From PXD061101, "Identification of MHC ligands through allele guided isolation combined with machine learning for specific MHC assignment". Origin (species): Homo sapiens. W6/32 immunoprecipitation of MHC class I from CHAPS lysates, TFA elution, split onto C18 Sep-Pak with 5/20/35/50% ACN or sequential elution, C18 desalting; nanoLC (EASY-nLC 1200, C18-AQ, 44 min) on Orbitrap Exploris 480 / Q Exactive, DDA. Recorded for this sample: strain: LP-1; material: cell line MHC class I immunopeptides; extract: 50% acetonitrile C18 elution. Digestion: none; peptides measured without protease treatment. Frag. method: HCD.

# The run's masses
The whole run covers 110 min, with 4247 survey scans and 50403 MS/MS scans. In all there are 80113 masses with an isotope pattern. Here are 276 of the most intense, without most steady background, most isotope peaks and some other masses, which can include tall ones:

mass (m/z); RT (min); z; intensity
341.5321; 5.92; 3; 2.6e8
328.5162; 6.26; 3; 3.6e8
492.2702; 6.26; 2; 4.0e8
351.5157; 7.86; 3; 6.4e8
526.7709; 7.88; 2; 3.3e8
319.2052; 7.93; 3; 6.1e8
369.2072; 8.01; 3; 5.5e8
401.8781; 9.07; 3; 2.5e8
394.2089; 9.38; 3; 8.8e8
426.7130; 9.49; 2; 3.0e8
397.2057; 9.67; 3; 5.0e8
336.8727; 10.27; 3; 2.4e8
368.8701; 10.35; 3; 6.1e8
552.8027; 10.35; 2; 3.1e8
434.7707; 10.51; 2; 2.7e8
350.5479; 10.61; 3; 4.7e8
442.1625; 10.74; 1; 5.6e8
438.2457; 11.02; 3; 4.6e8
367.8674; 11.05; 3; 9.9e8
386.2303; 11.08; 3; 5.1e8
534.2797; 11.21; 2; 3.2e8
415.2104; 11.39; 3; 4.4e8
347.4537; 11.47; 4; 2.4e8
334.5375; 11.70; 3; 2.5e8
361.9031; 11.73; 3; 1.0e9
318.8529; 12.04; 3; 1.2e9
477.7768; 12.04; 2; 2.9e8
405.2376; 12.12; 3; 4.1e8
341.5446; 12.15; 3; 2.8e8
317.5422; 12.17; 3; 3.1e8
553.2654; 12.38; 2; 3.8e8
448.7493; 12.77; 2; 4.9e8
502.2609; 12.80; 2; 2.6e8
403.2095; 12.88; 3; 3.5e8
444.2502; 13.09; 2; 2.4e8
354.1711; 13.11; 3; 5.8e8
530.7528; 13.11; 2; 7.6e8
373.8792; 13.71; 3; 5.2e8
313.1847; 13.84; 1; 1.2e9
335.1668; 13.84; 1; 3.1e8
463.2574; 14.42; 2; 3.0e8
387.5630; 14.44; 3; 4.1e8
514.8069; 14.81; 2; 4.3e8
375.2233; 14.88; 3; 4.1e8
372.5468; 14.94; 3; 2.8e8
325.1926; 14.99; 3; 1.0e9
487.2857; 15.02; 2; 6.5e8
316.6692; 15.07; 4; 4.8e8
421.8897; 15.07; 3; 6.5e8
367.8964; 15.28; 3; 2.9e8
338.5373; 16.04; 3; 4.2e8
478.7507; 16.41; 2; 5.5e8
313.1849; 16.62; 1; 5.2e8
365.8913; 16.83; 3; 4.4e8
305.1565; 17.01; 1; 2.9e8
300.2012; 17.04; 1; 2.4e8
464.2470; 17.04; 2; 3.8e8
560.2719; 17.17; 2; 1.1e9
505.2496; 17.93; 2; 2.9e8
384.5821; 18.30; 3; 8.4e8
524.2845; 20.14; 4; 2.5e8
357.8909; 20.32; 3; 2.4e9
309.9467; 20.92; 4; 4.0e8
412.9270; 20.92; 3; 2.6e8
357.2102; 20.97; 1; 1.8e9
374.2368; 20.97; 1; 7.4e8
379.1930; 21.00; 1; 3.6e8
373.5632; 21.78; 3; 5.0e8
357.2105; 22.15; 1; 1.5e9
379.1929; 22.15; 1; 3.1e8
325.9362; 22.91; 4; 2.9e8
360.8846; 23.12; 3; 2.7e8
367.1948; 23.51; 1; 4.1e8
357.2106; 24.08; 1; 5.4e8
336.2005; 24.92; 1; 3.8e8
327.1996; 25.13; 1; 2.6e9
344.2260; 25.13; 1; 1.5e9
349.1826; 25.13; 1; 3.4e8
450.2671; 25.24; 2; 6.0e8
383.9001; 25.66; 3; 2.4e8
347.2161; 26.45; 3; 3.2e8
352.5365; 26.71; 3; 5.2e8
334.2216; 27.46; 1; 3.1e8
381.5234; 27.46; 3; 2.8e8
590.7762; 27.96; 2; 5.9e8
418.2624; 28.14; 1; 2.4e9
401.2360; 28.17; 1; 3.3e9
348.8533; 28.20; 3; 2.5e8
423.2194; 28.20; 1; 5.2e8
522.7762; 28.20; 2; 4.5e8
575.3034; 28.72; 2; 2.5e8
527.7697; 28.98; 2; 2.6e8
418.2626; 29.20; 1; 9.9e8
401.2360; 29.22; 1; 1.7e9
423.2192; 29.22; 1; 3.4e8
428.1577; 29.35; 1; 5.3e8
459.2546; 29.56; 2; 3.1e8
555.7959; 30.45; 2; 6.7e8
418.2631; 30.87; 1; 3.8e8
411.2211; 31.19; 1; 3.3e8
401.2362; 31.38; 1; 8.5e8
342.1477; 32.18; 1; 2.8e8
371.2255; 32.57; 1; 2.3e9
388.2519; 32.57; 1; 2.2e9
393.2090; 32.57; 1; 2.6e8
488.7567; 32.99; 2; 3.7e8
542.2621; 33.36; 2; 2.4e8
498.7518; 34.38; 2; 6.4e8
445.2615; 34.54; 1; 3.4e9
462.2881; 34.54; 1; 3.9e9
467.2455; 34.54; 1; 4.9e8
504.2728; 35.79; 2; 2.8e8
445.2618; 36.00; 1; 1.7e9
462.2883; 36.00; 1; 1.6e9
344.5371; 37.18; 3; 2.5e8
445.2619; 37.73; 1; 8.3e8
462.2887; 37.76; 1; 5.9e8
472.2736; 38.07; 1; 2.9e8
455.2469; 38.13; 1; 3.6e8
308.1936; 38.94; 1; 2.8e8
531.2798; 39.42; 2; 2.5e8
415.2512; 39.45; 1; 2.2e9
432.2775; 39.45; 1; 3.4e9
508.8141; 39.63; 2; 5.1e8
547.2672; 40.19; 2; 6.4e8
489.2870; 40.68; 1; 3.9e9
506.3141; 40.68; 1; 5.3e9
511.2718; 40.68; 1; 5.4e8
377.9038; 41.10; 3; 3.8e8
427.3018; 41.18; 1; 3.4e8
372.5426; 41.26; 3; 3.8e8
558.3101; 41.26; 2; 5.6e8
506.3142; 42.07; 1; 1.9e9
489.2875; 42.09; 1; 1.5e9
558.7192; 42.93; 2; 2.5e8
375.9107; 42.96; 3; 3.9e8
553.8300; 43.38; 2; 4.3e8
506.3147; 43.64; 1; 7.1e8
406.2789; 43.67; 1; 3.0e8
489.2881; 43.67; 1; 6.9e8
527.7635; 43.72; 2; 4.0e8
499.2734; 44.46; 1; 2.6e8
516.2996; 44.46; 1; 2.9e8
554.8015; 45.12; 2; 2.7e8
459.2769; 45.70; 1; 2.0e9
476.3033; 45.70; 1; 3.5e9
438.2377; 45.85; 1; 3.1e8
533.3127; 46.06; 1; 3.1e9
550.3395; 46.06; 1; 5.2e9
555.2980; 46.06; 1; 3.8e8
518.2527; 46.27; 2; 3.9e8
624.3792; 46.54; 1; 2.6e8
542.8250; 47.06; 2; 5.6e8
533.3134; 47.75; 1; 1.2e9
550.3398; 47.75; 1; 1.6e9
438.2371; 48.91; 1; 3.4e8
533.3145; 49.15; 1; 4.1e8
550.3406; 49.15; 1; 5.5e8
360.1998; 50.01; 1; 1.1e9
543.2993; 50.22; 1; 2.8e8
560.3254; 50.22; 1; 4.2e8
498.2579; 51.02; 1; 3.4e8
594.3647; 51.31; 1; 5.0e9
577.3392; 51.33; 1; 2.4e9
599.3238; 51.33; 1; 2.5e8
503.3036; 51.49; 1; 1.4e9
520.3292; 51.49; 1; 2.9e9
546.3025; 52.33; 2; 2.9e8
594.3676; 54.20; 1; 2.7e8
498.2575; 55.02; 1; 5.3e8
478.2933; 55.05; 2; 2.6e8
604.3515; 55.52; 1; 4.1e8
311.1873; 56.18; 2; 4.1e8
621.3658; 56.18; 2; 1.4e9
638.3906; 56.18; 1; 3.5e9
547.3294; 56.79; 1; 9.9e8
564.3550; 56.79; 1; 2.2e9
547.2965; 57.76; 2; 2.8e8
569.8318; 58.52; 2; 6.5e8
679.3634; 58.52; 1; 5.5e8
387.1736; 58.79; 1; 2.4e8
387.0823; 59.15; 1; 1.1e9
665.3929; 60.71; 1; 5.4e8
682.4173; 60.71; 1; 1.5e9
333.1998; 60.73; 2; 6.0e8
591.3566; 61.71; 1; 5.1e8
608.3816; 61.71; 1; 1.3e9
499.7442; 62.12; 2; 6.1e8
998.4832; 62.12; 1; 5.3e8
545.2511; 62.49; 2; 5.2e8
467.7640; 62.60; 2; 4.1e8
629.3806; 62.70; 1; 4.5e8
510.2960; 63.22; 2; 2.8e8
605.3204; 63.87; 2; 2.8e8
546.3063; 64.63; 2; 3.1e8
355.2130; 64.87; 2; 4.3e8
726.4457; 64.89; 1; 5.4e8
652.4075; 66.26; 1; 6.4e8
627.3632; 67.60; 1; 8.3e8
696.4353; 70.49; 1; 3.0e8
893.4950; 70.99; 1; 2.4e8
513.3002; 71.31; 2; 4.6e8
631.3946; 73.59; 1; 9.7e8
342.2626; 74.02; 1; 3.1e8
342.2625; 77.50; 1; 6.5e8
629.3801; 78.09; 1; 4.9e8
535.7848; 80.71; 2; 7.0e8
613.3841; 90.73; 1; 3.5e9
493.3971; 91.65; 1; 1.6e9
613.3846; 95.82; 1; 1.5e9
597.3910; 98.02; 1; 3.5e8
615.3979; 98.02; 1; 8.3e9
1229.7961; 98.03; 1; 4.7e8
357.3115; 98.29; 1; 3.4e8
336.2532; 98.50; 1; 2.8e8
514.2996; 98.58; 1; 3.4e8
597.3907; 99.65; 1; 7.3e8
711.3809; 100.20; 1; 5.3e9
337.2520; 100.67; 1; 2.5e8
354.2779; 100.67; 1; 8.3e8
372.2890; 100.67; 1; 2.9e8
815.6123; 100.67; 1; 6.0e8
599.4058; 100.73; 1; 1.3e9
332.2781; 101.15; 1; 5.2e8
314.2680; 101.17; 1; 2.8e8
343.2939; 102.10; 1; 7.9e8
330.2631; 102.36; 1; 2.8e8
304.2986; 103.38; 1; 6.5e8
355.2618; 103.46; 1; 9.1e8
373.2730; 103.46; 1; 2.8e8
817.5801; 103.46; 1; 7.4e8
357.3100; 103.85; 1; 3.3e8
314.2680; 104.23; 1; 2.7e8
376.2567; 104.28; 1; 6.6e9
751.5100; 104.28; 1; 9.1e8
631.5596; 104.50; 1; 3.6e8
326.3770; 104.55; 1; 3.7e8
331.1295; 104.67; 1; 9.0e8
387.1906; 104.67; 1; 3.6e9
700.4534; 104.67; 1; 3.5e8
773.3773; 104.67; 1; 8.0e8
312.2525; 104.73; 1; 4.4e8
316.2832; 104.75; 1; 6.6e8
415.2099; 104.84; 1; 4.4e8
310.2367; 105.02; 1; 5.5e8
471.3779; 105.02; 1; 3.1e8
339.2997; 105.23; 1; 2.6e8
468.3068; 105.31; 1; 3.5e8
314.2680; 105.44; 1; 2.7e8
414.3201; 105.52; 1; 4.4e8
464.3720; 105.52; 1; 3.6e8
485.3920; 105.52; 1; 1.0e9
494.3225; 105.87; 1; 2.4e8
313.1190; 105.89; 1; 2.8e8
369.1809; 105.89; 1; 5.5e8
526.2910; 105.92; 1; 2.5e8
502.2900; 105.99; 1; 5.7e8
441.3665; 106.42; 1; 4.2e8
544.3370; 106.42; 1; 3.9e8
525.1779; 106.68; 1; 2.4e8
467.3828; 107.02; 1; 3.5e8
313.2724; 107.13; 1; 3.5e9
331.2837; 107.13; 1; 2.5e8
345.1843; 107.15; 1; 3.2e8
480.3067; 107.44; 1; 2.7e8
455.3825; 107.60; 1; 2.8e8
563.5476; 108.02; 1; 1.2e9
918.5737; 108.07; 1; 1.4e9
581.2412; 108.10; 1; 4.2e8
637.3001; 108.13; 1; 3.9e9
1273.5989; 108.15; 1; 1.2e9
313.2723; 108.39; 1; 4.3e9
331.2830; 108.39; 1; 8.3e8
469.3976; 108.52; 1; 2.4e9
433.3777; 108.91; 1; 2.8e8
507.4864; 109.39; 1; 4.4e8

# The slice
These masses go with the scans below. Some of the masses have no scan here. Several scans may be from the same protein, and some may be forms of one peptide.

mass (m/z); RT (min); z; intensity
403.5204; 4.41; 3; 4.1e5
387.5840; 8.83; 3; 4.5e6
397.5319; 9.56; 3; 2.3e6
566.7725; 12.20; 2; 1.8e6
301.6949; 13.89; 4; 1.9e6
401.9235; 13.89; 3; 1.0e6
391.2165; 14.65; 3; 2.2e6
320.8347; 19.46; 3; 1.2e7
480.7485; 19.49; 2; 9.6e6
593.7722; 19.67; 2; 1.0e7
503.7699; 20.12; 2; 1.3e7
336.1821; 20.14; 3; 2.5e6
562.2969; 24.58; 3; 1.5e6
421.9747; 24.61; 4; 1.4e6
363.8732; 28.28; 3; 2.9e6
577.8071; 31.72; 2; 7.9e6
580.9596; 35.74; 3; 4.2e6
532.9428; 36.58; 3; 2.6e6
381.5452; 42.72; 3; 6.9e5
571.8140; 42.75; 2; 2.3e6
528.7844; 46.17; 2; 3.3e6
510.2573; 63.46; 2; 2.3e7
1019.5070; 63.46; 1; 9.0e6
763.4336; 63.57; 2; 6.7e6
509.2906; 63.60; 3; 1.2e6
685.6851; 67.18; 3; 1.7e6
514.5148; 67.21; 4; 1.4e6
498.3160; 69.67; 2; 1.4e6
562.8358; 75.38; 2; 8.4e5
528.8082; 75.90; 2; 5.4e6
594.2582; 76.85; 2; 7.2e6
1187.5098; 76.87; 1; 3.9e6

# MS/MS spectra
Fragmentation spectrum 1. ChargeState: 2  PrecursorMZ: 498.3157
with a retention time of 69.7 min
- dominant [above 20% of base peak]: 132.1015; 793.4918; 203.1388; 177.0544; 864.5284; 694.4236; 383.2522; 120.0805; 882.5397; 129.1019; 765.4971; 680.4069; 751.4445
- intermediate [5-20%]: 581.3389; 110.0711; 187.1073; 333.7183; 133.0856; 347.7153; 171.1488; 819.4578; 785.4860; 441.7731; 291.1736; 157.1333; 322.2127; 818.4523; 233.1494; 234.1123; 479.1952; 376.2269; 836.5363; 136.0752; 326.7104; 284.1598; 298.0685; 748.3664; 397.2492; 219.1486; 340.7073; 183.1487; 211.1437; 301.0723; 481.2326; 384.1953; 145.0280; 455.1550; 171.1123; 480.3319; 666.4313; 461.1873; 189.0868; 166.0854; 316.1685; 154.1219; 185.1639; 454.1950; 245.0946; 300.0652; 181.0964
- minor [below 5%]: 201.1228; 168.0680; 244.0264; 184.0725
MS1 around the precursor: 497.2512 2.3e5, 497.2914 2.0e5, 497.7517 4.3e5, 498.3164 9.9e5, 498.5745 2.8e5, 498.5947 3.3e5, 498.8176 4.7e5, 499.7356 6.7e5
ID: LPVRDLVAL (prob. 99%)
Source protein: F-box only protein 24 (FBXO24, O75426)
Ions assigned: 132.1015 y1, 171.1123 internal-VA, 183.1487 a2, 203.1388 y2, 211.1437 b2, 291.1736 b5²⁺, 347.7153 b6²⁺, 397.2492 b7²⁺, 441.7731 y8²⁺, 581.3389 b5, 666.4313 a6, 680.4069 internal-PVRDLV, 694.4236 b6, 765.4971 a7, 785.4860 y7, 793.4918 b7, 836.5363 a8, 864.5284 b8, 882.5397 y8

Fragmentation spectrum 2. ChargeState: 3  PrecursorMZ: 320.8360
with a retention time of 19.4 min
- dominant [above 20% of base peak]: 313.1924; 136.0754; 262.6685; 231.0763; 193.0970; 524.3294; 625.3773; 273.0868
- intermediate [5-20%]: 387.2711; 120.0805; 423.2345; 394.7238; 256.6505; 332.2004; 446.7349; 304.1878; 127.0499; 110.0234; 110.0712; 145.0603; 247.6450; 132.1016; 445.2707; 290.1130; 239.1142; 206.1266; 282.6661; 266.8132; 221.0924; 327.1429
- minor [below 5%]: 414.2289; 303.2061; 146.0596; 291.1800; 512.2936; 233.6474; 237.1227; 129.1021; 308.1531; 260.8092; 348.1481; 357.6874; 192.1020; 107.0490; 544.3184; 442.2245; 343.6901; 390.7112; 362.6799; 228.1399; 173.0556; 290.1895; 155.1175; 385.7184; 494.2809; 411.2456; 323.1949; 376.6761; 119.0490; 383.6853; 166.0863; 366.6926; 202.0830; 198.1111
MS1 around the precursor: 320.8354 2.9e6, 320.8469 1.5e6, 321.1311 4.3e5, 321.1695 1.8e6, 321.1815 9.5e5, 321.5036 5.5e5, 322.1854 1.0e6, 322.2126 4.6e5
ID: DGYTHRVL (prob. 99%)
Source protein: Kremen protein 1 (KREMEN1, Q96MU8)
Ions assigned: 110.0712 Imm-H, 132.1016 y1, 136.0754 Imm-Y, 145.0603 a2, 173.0556 b2, 193.0970 internal-GY-CO, 221.0924 internal-GY, 239.1142 internal-TH, 262.6685 y4²⁺, 304.1878 y5-H2O²⁺, 313.1924 y5²⁺, 385.7184 y6-H2O²⁺, 387.2711 y3, 394.7238 y6²⁺, 414.2289 y7-H2O²⁺, 423.2345 y7²⁺, 494.2809 internal-THRV, 524.3294 y4, 625.3773 y5

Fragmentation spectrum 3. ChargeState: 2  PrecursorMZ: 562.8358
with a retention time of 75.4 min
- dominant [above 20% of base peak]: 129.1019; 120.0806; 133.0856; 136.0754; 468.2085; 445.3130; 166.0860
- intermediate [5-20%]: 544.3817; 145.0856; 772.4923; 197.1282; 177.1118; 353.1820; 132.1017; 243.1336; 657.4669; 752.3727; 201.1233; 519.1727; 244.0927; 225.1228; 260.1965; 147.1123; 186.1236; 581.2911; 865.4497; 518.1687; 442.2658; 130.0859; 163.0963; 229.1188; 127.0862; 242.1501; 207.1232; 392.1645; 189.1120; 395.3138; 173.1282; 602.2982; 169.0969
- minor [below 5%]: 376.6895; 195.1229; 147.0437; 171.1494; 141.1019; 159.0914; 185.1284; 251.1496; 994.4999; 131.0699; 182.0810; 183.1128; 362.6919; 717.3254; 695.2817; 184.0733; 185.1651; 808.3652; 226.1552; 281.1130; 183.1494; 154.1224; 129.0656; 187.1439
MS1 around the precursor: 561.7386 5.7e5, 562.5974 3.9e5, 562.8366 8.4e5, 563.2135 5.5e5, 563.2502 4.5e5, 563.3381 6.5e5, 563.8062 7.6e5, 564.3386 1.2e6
ID: [Gln->pyro-Glu]-QLQDLVGKLK (prob. 99%)
Source protein: COMM domain-containing protein 3 (COMMD3, Q9UBI1)
Ions assigned: 129.1019 y1-H2O, 130.0859 y1-NH3, 147.1123 y1, 197.1282 a2, 225.1228 b2, 260.1965 y2, 353.1820 b3, 442.2658 y8-NH3²⁺, 445.3130 y4, 468.2085 b4, 544.3817 y5, 581.2911 b5, 657.4669 y6, 772.4923 y7

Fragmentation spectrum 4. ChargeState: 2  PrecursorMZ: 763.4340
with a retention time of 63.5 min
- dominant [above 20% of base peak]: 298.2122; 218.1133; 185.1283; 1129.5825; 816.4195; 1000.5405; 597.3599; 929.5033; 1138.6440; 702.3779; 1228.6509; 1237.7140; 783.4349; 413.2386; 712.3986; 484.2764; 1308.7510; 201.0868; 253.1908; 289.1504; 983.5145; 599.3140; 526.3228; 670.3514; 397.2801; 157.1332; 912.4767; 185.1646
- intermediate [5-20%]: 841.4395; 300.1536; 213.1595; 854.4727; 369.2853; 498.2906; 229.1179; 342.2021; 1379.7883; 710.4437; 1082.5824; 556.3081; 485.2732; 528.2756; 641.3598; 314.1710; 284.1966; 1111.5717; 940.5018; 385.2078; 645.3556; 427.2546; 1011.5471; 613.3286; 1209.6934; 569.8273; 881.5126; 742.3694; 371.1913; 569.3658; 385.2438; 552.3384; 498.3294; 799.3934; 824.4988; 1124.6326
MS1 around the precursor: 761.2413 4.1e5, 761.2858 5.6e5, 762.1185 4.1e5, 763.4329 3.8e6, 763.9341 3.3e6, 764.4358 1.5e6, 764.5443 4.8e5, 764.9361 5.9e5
ID: LAIVEALNGKEVAAQ (prob. 99%)
Source protein: Parkinson disease protein 7 (PARK7, Q99497)
Ions assigned: 157.1332 a2, 185.1283 b2, 185.1646 internal-IV-CO, 201.0868 y2-NH3, 213.1595 internal-IV, 218.1133 y2, 229.1179 internal-VE, 284.1966 internal-AIV, 289.1504 y3, 298.2122 b3, 300.1536 internal-VEA, 314.1710 internal-EAL, 342.2021 internal-IVE, 369.2853 a4, 371.1913 y4-NH3, 397.2801 b4, 413.2386 internal-AIVE, 498.3294 a5, 526.3228 b5, 569.3658 a6, 569.8273 b11²⁺, 597.3599 b6, 645.3556 y6, 702.3779 y7, 710.4437 b7, 799.3934 y8-NH3, 816.4195 y8, 881.5126 b9, 912.4767 y9-NH3, 929.5033 y9, 983.5145 y10-NH3, 1000.5405 y10, 1111.5717 y11-H2O, 1129.5825 y11, 1138.6440 b11, 1228.6509 y12, 1237.7140 b12, 1308.7510 b13, 1379.7883 b14

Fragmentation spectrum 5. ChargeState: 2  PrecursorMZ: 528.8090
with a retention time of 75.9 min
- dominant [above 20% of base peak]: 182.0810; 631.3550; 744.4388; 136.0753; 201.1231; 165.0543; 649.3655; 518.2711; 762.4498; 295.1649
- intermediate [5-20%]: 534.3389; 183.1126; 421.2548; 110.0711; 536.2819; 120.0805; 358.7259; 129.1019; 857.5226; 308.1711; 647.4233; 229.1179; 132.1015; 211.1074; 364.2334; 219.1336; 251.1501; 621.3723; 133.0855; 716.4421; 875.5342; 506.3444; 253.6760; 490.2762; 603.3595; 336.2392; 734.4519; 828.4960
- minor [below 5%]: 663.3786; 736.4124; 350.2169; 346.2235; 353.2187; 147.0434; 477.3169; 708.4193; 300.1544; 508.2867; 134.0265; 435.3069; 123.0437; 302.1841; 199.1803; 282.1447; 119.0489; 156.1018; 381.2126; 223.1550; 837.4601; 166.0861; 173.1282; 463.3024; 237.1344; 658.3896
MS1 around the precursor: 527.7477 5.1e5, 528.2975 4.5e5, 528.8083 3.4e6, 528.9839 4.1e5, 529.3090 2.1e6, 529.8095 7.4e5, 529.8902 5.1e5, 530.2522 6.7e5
ID: EVAVHLILY (prob. 99%)
Source protein: Mitotic spindle assembly checkpoint protein MAD2B (MAD2L2, Q9UI95)
Ions assigned: 110.0711 Imm-H, 136.0753 Imm-Y, 182.0810 y1, 201.1231 a2, 211.1074 b2-H2O, 223.1550 internal-HL-CO, 229.1179 b2, 237.1344 internal-VH, 251.1501 internal-HL, 282.1447 b3-H2O, 295.1649 y2, 300.1544 b3, 308.1711 internal-AVH, 350.2169 internal-VHL, 364.2334 internal-HLI, 381.2126 b4-H2O, 421.2548 internal-AVHL, 463.3024 internal-VHLI, 477.3169 internal-HLIL, 508.2867 a5, 518.2711 b5-H2O, 536.2819 b5, 621.3723 a6, 631.3550 b6-H2O, 649.3655 b6, 658.3896 y5, 734.4519 a7, 744.4388 b7-H2O, 762.4498 b7, 828.4960 y7, 857.5226 b8-H2O, 875.5342 b8

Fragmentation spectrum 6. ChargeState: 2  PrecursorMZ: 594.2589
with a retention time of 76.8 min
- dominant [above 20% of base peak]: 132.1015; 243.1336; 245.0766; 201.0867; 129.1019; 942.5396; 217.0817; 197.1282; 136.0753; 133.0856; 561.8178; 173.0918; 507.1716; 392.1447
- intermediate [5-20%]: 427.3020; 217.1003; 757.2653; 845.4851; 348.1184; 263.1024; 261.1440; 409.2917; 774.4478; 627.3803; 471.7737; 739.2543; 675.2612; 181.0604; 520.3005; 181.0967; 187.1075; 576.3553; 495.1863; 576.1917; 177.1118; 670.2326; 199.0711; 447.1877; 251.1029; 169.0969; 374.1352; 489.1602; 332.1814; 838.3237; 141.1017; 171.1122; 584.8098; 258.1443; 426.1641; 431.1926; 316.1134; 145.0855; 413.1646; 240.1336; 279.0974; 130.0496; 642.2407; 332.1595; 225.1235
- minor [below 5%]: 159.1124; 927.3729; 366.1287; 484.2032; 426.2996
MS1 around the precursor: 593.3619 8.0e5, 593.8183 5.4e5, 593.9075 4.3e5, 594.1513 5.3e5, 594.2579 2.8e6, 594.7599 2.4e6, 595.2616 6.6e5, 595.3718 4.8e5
ID: DEFDYSVAEI (prob. 99%)
Source protein: Ubiquitin conjugation factor E4 A (UBE4A, Q14139)
Ions assigned: 132.1015 y1, 136.0753 Imm-Y, 159.1124 internal-SV-CO, 169.0969 internal-SV-H2O, 171.1122 internal-VA, 173.0918 internal-AE-CO, 187.1075 internal-SV, 201.0867 internal-AE, 217.0817 a2, 240.1336 internal-SVA-H2O, 243.1336 y2-H2O, 245.0766 b2, 251.1029 internal-YS, 258.1443 internal-SVA, 261.1440 y2, 263.1024 internal-FD, 279.0974 internal-DY, 332.1814 y3, 348.1184 internal-DYS-H2O, 366.1287 internal-DYS, 374.1352 b3-H2O, 392.1447 b3, 426.1641 internal-FDY, 489.1602 b4-H2O, 507.1716 b4, 642.2407 a5, 670.2326 b5, 739.2543 b6-H2O, 757.2653 b6, 838.3237 b7-H2O, 927.3729 b8

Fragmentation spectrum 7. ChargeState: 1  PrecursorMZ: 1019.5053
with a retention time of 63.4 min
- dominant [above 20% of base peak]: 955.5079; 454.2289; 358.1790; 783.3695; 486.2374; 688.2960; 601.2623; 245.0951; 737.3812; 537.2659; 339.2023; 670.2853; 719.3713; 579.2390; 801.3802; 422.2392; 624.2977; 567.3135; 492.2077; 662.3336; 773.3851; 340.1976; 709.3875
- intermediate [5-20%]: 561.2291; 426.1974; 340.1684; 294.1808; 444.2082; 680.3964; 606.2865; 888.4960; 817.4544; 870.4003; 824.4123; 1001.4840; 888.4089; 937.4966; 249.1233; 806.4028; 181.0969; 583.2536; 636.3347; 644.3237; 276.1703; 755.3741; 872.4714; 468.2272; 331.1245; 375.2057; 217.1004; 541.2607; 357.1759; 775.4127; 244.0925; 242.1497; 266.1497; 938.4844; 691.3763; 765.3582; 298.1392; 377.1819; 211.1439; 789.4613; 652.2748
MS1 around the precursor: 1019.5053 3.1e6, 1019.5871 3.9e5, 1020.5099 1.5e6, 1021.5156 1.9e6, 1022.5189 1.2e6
ID: M[Oxidation]PLQDSISL (prob. 99%)
Source protein: Nuclear protein localization protein 4 homolog (NPLOC4, Q8TAT6)
Ions assigned: 181.0969 b2-CH4SO, 217.1004 a2, 245.0951 b2, 294.1808 b3-CH4SO, 331.1245 internal-QDS, 339.2023 internal-PLQ, 357.1759 internal-LQD, 358.1790 b3, 422.2392 b4-CH4SO, 444.2082 internal-LQDS, 454.2289 internal-PLQD, 468.2272 b4-H2O, 486.2374 b4, 537.2659 b5-CH4SO, 541.2607 internal-PLQDS, 583.2536 b5-H2O, 601.2623 b5, 624.2977 b6-CH4SO, 644.3237 y6-H2O, 662.3336 y6, 670.2853 b6-H2O, 688.2960 b6, 737.3812 b7-CH4SO, 773.3851 a7, 775.4127 y7, 783.3695 b7-H2O, 801.3802 b7, 824.4123 b8-CH4SO, 870.4003 b8-H2O, 872.4714 y8, 888.4089 b8, 955.5079 precursor-CH4SO

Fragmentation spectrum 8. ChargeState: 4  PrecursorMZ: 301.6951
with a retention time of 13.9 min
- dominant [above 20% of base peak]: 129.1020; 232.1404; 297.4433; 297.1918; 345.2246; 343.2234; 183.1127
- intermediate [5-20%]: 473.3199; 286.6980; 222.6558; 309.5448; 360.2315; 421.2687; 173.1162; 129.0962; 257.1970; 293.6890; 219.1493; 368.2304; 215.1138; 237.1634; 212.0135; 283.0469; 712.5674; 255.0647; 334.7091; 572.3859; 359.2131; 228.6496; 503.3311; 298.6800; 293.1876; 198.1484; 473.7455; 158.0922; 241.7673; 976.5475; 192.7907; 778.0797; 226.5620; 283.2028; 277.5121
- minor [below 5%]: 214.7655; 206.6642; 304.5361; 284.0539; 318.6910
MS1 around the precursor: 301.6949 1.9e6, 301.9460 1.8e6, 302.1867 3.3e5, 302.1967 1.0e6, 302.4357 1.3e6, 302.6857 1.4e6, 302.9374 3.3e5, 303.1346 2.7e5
ID: EVKKFVKIGR (prob. 99%)
Source protein: Splicing factor 3A subunit 2 (SF3A2, Q15428)
Ions assigned: 158.0922 y1-NH3, 173.1162 y3²⁺, 215.1138 y2-NH3, 228.6496 y4-NH3²⁺, 232.1404 y2, 237.1634 y4²⁺, 257.1970 internal-KK, 286.6980 y5²⁺, 297.1918 precursor-H2O⁴⁺, 297.4433 precursor-H2O⁴⁺ iso1, 345.2246 y3, 360.2315 y6²⁺, 421.2687 b7-H2O²⁺, 473.3199 y4, 503.3311 internal-VKKF, 572.3859 y5

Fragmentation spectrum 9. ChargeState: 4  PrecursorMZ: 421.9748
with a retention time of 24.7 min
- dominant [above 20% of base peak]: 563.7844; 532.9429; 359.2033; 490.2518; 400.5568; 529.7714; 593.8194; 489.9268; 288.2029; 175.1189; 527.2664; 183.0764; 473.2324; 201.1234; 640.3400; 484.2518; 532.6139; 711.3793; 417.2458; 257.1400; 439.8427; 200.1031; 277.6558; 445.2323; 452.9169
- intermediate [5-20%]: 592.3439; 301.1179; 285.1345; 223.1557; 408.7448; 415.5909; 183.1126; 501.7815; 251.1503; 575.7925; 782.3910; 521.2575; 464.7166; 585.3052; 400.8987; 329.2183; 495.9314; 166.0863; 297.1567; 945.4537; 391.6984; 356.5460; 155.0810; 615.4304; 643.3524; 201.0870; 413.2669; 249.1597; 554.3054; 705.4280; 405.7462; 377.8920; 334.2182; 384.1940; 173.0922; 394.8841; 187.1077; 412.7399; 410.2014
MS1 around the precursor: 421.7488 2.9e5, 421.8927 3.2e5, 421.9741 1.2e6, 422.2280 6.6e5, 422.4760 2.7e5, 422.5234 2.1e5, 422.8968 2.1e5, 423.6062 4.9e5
ID: AQEAVKLYNNHEIR (prob. 99%)
Source protein: Heterogeneous nuclear ribonucleoprotein Q (SYNCRIP, O60506)
Ions assigned: 175.1189 y1, 183.0764 b2-NH3, 200.1031 b2, 277.6558 y4²⁺, 288.2029 y2, 391.6984 y6²⁺, 417.2458 y3, 452.9169 y11³⁺, 464.7166 y7-NH3²⁺, 473.2324 y7²⁺, 495.9314 y12³⁺, 521.2575 y8-NH3²⁺, 529.7714 y8²⁺, 554.3054 y4, 585.3052 y9-NH3²⁺, 593.8194 y9²⁺, 643.3524 y10²⁺, 782.3910 y6, 945.4537 y7

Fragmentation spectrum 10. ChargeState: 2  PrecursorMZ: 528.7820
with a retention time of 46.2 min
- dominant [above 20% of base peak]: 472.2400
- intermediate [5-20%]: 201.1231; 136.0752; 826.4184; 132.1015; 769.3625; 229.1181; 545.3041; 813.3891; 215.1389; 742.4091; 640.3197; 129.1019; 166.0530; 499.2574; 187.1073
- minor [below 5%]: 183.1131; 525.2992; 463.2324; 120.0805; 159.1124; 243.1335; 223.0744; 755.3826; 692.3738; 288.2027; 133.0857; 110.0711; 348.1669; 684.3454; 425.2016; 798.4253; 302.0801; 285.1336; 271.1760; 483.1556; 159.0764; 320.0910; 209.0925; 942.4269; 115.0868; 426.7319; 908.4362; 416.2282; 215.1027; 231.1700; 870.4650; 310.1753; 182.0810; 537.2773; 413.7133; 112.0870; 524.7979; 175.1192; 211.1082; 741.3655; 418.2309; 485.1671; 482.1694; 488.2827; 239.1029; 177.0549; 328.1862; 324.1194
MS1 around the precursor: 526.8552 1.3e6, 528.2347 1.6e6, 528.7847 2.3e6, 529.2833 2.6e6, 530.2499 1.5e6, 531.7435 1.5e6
ID: [Gln->pyro-Glu]-QPRFGAERL (prob. 99%)
Source protein: G-protein coupled receptor-associated sorting protein 1 (GPRASP1, Q5JY77)
Ions assigned: 112.0870 Imm-R-NH3, 120.0805 Imm-F, 132.1015 y1, 209.0925 b2, 271.1760 y2-NH3, 288.2027 y2, 348.1669 b3-NH3, 416.2282 y7-NH3²⁺, 463.2324 b8²⁺, 488.2827 y4, 545.3041 y5, 640.3197 b6, 692.3738 y6, 741.3655 a7, 769.3625 b7, 908.4362 b8-NH3

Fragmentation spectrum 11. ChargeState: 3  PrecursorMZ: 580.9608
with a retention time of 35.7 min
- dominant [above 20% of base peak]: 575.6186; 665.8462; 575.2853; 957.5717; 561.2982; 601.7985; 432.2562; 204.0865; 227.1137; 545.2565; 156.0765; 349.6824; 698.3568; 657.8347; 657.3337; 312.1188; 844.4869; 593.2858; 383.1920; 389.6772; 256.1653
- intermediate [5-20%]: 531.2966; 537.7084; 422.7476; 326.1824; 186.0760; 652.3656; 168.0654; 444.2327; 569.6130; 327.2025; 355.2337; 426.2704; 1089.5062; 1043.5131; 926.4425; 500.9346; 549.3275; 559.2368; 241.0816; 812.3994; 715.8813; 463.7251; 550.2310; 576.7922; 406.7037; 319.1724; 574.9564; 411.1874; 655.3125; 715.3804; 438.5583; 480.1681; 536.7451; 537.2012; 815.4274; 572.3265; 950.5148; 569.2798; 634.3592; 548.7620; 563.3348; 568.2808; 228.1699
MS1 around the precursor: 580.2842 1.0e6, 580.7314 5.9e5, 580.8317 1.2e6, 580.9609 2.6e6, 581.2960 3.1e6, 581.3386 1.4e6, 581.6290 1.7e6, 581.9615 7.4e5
ID: [Gln->pyro-Glu]-QEAVKLYNNHEIRSG (prob. 99%)
Source protein: Heterogeneous nuclear ribonucleoprotein Q (SYNCRIP, O60506)
Ions assigned: 228.1699 internal-VK, 241.0816 b2, 312.1188 b3, 319.1724 y3, 349.6824 y6²⁺, 383.1920 a4, 406.7037 y7²⁺, 411.1874 b4, 432.2562 y4, 463.7251 y8²⁺, 500.9346 y13³⁺, 536.7451 y9-NH3²⁺, 545.2565 y9²⁺, 561.2982 y5, 574.9564 precursor-H2O³⁺, 575.2853 precursor-NH3³⁺, 575.6186 precursor-NH3³⁺ iso1, 593.2858 y10-NH3²⁺, 601.7985 y10²⁺, 634.3592 b6-H2O, 652.3656 b6, 655.3125 b11²⁺, 657.3337 y11-NH3²⁺, 657.8347 y11-NH3²⁺ iso1, 665.8462 y11²⁺, 698.3568 y6, 715.3804 y12²⁺, 715.8813 y12²⁺ iso1, 812.3994 y7, 815.4274 b7, 926.4425 y8, 1043.5131 b9, 1089.5062 y9

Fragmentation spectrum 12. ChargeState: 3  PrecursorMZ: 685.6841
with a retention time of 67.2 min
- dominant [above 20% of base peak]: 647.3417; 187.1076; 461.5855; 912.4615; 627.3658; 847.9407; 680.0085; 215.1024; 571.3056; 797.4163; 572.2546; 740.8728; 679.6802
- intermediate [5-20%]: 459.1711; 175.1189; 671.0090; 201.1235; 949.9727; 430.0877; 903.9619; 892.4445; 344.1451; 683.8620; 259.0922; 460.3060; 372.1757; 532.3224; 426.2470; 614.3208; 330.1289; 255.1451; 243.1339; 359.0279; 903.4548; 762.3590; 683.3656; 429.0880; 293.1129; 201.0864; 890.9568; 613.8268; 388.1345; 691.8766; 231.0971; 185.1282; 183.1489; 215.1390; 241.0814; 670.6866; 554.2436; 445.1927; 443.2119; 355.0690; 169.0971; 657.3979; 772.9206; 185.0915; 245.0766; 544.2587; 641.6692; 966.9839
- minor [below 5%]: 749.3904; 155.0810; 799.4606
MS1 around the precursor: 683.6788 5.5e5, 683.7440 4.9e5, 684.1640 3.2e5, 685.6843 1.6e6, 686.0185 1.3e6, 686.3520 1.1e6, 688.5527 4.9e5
ID: DVETIDRFNNYRLFPR (prob. 99%)
Source protein: ERO1-like protein alpha (ERO1A, Q96HE7)
Ions assigned: 175.1189 y1, 187.1076 a2, 215.1024 b2, 215.1390 internal-TI, 231.0971 internal-ET, 255.1451 y2-NH3, 344.1451 b3, 426.2470 y6²⁺, 445.1927 b4, 532.3224 y4, 571.3056 y13³⁺, 613.8268 y9²⁺, 614.3208 y14³⁺, 647.3417 y15³⁺, 679.6802 precursor-H2O³⁺, 680.0085 precursor-NH3³⁺, 683.3656 y10-NH3²⁺, 683.8620 y10-NH3²⁺ iso1, 691.8766 y10²⁺, 740.8728 y11-NH3²⁺, 749.3904 y11²⁺, 762.3590 b12²⁺, 797.4163 y12-NH3²⁺, 847.9407 y13-NH3²⁺, 892.4445 b14²⁺, 912.4615 y14-NH3²⁺

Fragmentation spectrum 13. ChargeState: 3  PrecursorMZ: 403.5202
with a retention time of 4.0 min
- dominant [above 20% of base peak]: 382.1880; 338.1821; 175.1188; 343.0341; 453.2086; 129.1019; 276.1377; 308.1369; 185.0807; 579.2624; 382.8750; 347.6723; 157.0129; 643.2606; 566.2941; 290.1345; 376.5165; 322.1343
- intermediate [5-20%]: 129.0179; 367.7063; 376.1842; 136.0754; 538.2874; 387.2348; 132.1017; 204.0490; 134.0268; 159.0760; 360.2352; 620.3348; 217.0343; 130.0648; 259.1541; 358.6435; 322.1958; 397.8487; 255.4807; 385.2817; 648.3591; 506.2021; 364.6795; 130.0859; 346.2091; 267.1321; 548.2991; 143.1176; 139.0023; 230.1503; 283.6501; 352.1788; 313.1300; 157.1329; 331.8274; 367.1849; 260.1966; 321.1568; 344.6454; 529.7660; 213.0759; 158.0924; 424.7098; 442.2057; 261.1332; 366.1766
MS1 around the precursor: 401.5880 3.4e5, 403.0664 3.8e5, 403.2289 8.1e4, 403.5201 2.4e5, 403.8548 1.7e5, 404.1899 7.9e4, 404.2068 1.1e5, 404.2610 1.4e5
ID: SM[Oxidation]RDHIDYR (prob. 99%)
Source protein: Target of EGR1 protein 1 (TOE1, Q96GM8)
Ions assigned: 136.0754 Imm-Y, 158.0924 y1-NH3, 175.1188 y1, 283.6501 y4²⁺, 313.1300 b5-H2O²⁺, 321.1568 y2-NH3, 322.1343 b5²⁺, 338.1821 y2, 352.1788 y5²⁺, 366.1766 internal-DHI, 382.1880 precursor-CH4SO³⁺, 397.8487 precursor-NH3³⁺, 442.2057 b4-CH4SO, 453.2086 y3, 506.2021 b4, 566.2941 y4, 579.2624 b5-CH4SO, 643.2606 b5

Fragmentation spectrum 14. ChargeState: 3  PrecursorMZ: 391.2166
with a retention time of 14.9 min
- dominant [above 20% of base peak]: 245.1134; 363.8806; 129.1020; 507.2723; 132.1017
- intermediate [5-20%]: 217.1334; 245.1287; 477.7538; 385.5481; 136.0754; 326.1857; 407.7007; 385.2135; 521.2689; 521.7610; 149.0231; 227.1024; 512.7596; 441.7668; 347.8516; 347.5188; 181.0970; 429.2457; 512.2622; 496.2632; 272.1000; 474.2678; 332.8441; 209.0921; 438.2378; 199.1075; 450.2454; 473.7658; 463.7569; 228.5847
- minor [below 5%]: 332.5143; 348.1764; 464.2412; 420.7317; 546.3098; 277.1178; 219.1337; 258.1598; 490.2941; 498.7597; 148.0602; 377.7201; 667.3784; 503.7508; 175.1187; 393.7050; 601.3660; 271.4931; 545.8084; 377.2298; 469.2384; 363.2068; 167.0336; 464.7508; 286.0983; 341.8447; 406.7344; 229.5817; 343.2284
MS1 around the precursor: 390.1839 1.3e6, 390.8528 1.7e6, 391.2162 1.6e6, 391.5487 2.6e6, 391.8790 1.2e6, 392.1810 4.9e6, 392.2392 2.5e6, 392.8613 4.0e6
ID: QPNM[Oxidation]RLRQL (prob. 85%)
Source protein: Amidophosphoribosyltransferase (PPAT, Q06203)
Ions assigned: 132.1017 y1, 209.0921 b2-NH3, 343.2284 y5²⁺, 385.2135 precursor-H2O³⁺, 385.5481 precursor-NH3³⁺, 441.7668 y7-CH4SO²⁺, 473.7658 y7²⁺, 474.2678 y7²⁺ iso1, 512.2622 b8-NH3²⁺

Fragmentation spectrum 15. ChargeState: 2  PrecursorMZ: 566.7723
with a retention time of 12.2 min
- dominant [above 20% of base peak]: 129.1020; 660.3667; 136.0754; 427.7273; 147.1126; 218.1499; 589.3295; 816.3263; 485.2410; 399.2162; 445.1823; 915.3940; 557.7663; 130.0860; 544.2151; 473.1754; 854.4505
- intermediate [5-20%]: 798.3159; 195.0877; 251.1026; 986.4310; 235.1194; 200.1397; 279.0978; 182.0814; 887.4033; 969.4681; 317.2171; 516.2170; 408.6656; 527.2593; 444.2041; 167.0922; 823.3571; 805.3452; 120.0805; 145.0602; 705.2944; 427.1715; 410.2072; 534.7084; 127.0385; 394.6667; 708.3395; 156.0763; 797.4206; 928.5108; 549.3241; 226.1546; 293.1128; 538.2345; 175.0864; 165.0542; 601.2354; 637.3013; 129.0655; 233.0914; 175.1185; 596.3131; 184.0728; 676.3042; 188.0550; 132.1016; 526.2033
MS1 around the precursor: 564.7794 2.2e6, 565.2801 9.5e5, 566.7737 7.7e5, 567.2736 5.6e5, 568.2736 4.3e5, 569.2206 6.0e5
ID: YDGHAGSQVAK (prob. 99%)
Source protein: Protein phosphatase 1A (PPM1A, P35813)
Ions assigned: 129.0655 internal-AG, 129.1020 y1-H2O, 130.0860 y1-NH3, 136.0754 Imm-Y, 145.0602 internal-GS, 147.1126 y1, 167.0922 internal-GH-CO, 195.0877 internal-GH, 200.1397 y2-H2O, 218.1499 y2, 251.1026 a2, 279.0978 b2, 317.2171 y3, 399.2162 y8²⁺, 408.6656 b8²⁺, 427.7273 y9²⁺, 445.1823 a4, 473.1754 b4, 485.2410 y10²⁺, 516.2170 a5, 526.2033 b5-H2O, 544.2151 b5, 557.7663 precursor-H2O²⁺, 589.3295 y6, 601.2354 b6, 660.3667 y7, 797.4206 y8, 798.3159 b8-H2O, 816.3263 b8, 854.4505 y9, 887.4033 a9, 915.3940 b9, 969.4681 y10, 986.4310 b10

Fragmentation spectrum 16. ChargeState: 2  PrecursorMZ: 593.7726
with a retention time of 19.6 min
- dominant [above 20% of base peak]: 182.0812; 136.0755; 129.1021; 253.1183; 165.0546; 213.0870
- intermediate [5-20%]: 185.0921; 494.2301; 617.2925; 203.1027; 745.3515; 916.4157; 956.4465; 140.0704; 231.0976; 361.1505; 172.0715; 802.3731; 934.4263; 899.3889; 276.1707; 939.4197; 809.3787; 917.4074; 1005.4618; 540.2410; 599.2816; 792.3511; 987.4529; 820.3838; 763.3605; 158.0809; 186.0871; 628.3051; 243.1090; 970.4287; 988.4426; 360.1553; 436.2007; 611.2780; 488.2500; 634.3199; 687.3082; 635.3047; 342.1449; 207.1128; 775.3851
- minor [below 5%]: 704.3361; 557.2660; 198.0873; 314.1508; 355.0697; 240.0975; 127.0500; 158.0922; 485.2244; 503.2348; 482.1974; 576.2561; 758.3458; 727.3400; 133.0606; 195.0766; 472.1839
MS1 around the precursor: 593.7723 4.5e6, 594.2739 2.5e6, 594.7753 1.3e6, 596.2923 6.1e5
ID: ETFKEQGNAY (prob. 99%)
Source protein: DnaJ homolog subfamily C member 7 (DNAJC7, Q99615)
Ions assigned: 136.0755 Imm-Y, 158.0922 internal-QG-CO, 172.0715 internal-GN, 182.0812 y1, 186.0871 internal-QG, 203.1027 a2, 213.0870 b2-H2O, 231.0976 b2, 243.1090 internal-GNA, 253.1183 y2, 276.1707 internal-FK, 360.1553 b3-H2O, 488.2500 b4-H2O, 494.2301 b9-H2O²⁺, 503.2348 b9²⁺, 617.2925 b5-H2O, 635.3047 b5, 745.3515 b6-H2O, 763.3605 b6, 792.3511 y7-NH3, 802.3731 b7-H2O, 809.3787 y7, 820.3838 b7, 916.4157 b8-H2O, 917.4074 b8-NH3, 934.4263 b8, 939.4197 y8-NH3, 956.4465 y8, 987.4529 b9-H2O, 988.4426 b9-NH3, 1005.4618 b9

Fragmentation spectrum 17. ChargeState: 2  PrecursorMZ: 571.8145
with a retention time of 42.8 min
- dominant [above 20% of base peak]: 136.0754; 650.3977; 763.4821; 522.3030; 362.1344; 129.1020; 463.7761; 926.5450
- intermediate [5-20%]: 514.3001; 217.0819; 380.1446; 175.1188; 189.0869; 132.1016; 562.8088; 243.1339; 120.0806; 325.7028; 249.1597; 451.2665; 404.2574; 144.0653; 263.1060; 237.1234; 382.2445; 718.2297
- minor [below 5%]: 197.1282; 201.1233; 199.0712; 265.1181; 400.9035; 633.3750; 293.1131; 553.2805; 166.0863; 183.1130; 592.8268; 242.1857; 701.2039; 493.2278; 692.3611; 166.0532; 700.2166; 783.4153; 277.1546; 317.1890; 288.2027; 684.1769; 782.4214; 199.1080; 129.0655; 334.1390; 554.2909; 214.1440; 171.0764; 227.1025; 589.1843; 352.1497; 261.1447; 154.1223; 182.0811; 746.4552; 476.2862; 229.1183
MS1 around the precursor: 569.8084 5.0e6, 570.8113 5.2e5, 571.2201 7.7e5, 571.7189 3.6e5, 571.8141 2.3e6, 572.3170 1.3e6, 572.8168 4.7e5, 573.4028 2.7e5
ID: DTYIKAYLR (prob. 99%)
Source protein: DnaJ homolog subfamily C member 7 (DNAJC7, Q99615)
Ions assigned: 136.0754 Imm-Y, 175.1188 y1, 189.0869 a2, 199.0712 b2-H2O, 217.0819 b2, 237.1234 internal-TY-CO, 242.1857 internal-IK, 249.1597 internal-YI-CO, 265.1181 internal-TY, 277.1546 internal-YI, 288.2027 y2, 317.1890 y5-NH3²⁺, 325.7028 y5²⁺, 352.1497 a3, 362.1344 b3-H2O, 380.1446 b3, 382.2445 y6²⁺, 451.2665 y3, 463.7761 y7²⁺, 476.2862 internal-YIKA, 493.2278 b4, 514.3001 y8²⁺, 522.3030 y4, 562.8088 precursor-H2O²⁺, 633.3750 y5-NH3, 650.3977 y5, 692.3611 b6, 746.4552 y6-NH3, 763.4821 y6, 926.5450 y7

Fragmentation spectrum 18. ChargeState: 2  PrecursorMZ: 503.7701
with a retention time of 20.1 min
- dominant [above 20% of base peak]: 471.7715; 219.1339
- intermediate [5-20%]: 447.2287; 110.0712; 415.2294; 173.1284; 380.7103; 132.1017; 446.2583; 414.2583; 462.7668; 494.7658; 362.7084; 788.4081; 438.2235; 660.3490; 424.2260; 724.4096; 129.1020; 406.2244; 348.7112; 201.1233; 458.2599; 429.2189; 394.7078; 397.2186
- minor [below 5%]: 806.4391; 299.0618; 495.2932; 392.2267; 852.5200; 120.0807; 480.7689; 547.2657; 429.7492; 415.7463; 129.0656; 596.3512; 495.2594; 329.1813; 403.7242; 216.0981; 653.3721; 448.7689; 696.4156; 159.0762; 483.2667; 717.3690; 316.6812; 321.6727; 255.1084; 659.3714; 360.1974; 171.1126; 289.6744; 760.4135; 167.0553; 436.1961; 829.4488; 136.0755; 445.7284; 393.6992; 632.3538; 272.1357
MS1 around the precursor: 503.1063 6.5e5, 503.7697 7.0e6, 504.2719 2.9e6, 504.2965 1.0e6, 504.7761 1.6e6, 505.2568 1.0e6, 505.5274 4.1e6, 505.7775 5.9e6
ID: DRM[Oxidation]KIGASL (prob. 99%)
Source protein: ATPase family AAA domain-containing protein 2 (ATAD2, Q6PL18)
Ions assigned: 132.1017 y1, 201.1233 y2-H2O, 216.0981 internal-GAS, 219.1339 y2, 255.1084 b2-NH3, 272.1357 b2, 321.6727 b5-H2O²⁺, 329.1813 y4-H2O, 394.7078 b7²⁺, 414.2583 y8-CH4SO²⁺, 429.2189 b8-H2O²⁺, 438.2235 b8²⁺, 446.2583 y8²⁺, 471.7715 precursor-CH4SO²⁺, 483.2667 b4-CH4SO, 494.7658 precursor-H2O²⁺, 495.2594 precursor-NH3²⁺, 547.2657 b4, 596.3512 b5-CH4SO, 632.3538 a5, 653.3721 b6-CH4SO, 660.3490 b5, 717.3690 b6, 724.4096 b7-CH4SO, 760.4135 a7, 788.4081 b7

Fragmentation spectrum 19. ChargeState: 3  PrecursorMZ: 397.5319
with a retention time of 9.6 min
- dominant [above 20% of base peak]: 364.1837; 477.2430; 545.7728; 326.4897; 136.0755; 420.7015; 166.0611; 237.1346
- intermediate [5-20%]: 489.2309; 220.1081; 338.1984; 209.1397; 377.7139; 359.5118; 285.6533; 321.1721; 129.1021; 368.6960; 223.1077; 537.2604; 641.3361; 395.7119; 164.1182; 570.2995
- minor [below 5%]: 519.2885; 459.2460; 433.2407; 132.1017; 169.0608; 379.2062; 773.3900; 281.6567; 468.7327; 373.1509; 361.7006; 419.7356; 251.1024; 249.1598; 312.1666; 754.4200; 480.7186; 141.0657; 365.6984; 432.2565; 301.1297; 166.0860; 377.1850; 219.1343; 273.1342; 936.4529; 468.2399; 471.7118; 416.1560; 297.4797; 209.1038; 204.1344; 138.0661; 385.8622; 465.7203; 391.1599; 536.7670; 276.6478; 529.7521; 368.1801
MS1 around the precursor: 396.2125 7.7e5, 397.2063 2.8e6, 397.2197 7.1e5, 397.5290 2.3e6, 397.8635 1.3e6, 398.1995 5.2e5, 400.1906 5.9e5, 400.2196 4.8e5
ID: EGSYLAHTQGK (prob. 90%)
Source protein: Splicing factor 3A subunit 2 (SF3A2, Q15428)
Ions assigned: 129.1021 y1-H2O, 136.0755 Imm-Y, 169.0608 b2-H2O, 204.1344 y2, 276.6478 y5-H2O²⁺, 285.6533 y5²⁺, 312.1666 y6-H2O²⁺, 321.1721 y6²⁺, 377.7139 y7²⁺, 433.2407 y4, 459.2460 y8²⁺, 570.2995 y5, 641.3361 y6, 754.4200 y7

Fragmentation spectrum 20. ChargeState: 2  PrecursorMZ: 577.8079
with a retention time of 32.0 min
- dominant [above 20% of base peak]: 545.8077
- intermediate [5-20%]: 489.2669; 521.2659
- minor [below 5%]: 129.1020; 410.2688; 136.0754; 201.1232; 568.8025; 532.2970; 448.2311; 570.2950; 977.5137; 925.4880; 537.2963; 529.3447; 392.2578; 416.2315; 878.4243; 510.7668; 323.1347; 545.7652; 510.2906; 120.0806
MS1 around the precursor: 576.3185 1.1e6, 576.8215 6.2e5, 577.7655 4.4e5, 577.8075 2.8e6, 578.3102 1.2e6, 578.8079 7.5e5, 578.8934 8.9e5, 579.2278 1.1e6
ID: [Gln->pyro-Glu]-QPNM[Oxidation]RLRQL (prob. 90%)
Source protein: Amidophosphoribosyltransferase (PPAT, Q06203)
Ions assigned: 323.1347 b3, 448.2311 b7²⁺, 529.3447 y4, 545.8077 precursor-CH4SO²⁺, 568.8025 precursor-H2O²⁺, 878.4243 b7-NH3

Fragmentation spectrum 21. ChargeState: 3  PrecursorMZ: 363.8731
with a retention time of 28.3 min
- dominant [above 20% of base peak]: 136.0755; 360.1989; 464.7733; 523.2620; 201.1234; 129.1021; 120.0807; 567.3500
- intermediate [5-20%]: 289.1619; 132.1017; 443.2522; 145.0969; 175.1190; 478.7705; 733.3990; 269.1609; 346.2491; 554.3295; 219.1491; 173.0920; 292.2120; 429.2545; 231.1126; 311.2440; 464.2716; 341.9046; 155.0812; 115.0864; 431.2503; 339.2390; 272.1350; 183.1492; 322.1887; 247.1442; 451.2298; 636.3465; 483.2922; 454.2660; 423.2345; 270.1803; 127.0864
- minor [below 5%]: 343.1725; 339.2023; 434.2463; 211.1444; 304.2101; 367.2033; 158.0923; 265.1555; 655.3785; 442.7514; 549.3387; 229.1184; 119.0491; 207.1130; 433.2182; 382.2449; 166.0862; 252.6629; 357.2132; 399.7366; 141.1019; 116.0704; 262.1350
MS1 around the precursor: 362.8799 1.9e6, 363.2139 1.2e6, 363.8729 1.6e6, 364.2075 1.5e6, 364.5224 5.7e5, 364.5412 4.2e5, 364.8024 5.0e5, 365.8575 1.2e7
ID: DLKPLYANR (prob. 99%)
Source protein: Transmembrane protein 255A (TMEM255A, Q5JRV8)
Ions assigned: 136.0755 Imm-Y, 158.0923 y1-NH3, 175.1190 y1, 183.1492 internal-PL-CO, 201.1234 a2, 211.1444 internal-PL, 229.1184 b2, 262.1350 y4²⁺, 272.1350 y2-NH3, 289.1619 y2, 339.2023 b3-H2O, 339.2390 internal-LKP, 343.1725 y3-NH3, 357.2132 b3, 360.1989 y3, 367.2033 y6²⁺, 431.2503 y7²⁺, 454.2660 b4, 523.2620 y4, 549.3387 b5-H2O, 567.3500 b5, 636.3465 y5, 733.3990 y6

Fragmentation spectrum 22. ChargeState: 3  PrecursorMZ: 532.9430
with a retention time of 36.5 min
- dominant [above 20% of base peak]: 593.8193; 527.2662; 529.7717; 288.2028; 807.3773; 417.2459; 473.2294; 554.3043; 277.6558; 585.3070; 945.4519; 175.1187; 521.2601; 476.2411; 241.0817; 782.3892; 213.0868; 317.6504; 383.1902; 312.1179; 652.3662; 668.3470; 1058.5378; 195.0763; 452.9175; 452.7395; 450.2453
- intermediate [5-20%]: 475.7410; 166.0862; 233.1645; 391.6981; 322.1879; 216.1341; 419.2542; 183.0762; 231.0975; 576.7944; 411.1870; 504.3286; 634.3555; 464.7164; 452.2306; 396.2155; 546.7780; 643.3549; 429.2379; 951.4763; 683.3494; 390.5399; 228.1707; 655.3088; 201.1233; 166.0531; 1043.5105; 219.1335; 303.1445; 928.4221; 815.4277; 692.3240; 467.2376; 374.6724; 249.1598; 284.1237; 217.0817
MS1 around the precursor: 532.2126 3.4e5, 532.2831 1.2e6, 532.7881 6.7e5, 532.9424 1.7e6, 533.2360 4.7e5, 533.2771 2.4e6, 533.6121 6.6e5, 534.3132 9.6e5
Compared with scan 11, the neutral mass is about 144.05 Da lighter. Shared peaks include scan 11's b2, b3, b4, b6, b7, b9 and b11²⁺. Shifted by that mass, divided by the ion's charge: scan 11's y3 to 175.1187 (y1 here), y4 to 288.2028 (y2 here), y5 to 417.2459 (y3 here), y6 to 554.3043 (y4 here), y6²⁺ to 277.6558 (y4²⁺ here).
ID: [Gln->pyro-Glu]-QEAVKLYNNHEIR (prob. 99%)
Source protein: Heterogeneous nuclear ribonucleoprotein Q (SYNCRIP, O60506)
Ions assigned: 175.1187 y1, 213.0868 a2, 228.1707 internal-VK, 241.0817 b2, 277.6558 y4²⁺, 284.1237 a3, 288.2028 y2, 312.1179 b3, 383.1902 a4, 391.6981 y6²⁺, 411.1870 b4, 417.2459 y3, 429.2379 y10³⁺, 452.9175 y11³⁺, 464.7164 y7-NH3²⁺, 473.2294 y7²⁺, 521.2601 y8-NH3²⁺, 527.2662 precursor-NH3³⁺, 529.7717 y8²⁺, 554.3043 y4, 585.3070 y9-NH3²⁺, 593.8193 y9²⁺, 634.3555 b6-H2O, 643.3549 y10²⁺, 652.3662 b6, 655.3088 b11²⁺, 668.3470 y5, 782.3892 y6, 815.4277 b7, 928.4221 y7-NH3, 945.4519 y7, 1043.5105 b9, 1058.5378 y8

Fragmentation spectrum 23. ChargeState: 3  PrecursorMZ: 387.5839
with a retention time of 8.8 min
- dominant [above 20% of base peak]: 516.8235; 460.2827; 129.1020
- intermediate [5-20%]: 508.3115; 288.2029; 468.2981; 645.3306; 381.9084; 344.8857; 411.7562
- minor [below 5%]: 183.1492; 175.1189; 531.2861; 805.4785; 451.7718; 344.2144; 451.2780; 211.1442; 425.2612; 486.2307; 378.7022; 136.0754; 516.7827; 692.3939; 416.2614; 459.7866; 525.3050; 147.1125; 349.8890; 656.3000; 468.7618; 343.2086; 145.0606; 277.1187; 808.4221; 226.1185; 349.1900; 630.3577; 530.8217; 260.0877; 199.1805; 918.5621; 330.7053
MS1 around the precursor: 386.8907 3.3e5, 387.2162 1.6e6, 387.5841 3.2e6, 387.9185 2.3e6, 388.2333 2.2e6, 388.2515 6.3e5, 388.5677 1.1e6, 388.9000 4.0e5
ID: KPLLQRHRL (prob. 99%)
Source protein: BolA-like protein 2 (BOLA2, Q9H3K6)
Ions assigned: 183.1492 internal-PL-CO, 211.1442 internal-PL, 288.2029 y2, 344.8857 y8³⁺, 381.9084 precursor-NH3³⁺, 411.7562 y6²⁺, 425.2612 y3, 459.7866 y7-NH3²⁺, 468.2981 y7²⁺, 508.3115 y8-NH3²⁺, 516.8235 y8²⁺, 692.3939 y5-NH3, 805.4785 y6-NH3, 918.5621 y7-NH3

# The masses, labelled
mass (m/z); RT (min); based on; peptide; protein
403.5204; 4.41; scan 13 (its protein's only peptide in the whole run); SM[Oxidation]RDHIDYR; TOE1 (rests on one peptide)
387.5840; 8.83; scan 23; KPLLQRHRL; BOLA2
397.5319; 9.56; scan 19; EGSYLAHTQGK; SF3A2
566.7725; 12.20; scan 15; YDGHAGSQVAK; PPM1A
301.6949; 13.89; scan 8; EVKKFVKIGR; SF3A2
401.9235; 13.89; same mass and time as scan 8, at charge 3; EVKKFVKIGR; SF3A2
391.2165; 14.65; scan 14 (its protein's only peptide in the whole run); QPNM[Oxidation]RLRQL; PPAT (rests on one peptide)
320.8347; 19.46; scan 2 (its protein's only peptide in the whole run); DGYTHRVL; KREMEN1 (rests on one peptide)
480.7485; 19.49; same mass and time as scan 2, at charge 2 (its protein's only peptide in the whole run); DGYTHRVL; KREMEN1 (rests on one peptide)
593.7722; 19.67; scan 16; ETFKEQGNAY; DNAJC7
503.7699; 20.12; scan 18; DRM[Oxidation]KIGASL; ATAD2
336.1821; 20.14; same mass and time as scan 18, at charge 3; DRM[Oxidation]KIGASL; ATAD2
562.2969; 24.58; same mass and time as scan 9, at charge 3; AQEAVKLYNNHEIR; SYNCRIP
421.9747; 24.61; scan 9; AQEAVKLYNNHEIR; SYNCRIP
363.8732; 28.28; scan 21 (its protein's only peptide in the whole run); DLKPLYANR; TMEM255A (rests on one peptide)
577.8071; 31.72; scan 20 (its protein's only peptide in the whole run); [Gln->pyro-Glu]-QPNM[Oxidation]RLRQL; PPAT (rests on one peptide)
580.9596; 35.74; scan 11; [Gln->pyro-Glu]-QEAVKLYNNHEIRSG; SYNCRIP
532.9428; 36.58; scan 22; [Gln->pyro-Glu]-QEAVKLYNNHEIR; SYNCRIP
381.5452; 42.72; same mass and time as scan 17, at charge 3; DTYIKAYLR; DNAJC7
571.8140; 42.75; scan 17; DTYIKAYLR; DNAJC7
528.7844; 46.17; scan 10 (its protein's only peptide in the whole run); [Gln->pyro-Glu]-QPRFGAERL; GPRASP1 (rests on one peptide)
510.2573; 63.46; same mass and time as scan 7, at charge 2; M[Oxidation]PLQDSISL; NPLOC4
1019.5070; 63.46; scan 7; M[Oxidation]PLQDSISL; NPLOC4
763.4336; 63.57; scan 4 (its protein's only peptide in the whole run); LAIVEALNGKEVAAQ; PARK7 (rests on one peptide)
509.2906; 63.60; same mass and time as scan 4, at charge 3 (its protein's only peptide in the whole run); LAIVEALNGKEVAAQ; PARK7 (rests on one peptide)
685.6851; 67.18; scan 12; DVETIDRFNNYRLFPR; ERO1A
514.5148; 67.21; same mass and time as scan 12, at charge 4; DVETIDRFNNYRLFPR; ERO1A
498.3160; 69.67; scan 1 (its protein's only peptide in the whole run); LPVRDLVAL; FBXO24 (rests on one peptide)
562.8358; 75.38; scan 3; [Gln->pyro-Glu]-QLQDLVGKLK; COMMD3
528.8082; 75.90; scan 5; EVAVHLILY; MAD2L2
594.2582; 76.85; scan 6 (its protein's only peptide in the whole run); DEFDYSVAEI; UBE4A (rests on one peptide)
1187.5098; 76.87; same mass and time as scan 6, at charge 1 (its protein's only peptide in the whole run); DEFDYSVAEI; UBE4A (rests on one peptide)

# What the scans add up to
- Scans 8 and 19: 2 peptides of Splicing factor 3A subunit 2 (SF3A2, Q15428). These scans cover residues 66-76 and 105-114 of its 464 residues.
- Scans 9, 11 and 22: 3 peptides of Heterogeneous nuclear ribonucleoprotein Q (SYNCRIP, O60506). These scans cover residues 216-231 of its 623 residues.
- Scans 16 and 17: 2 peptides of DnaJ homolog subfamily C member 7 (DNAJC7, Q99615). These scans cover residues 29-38 and 325-333 of its 494 residues.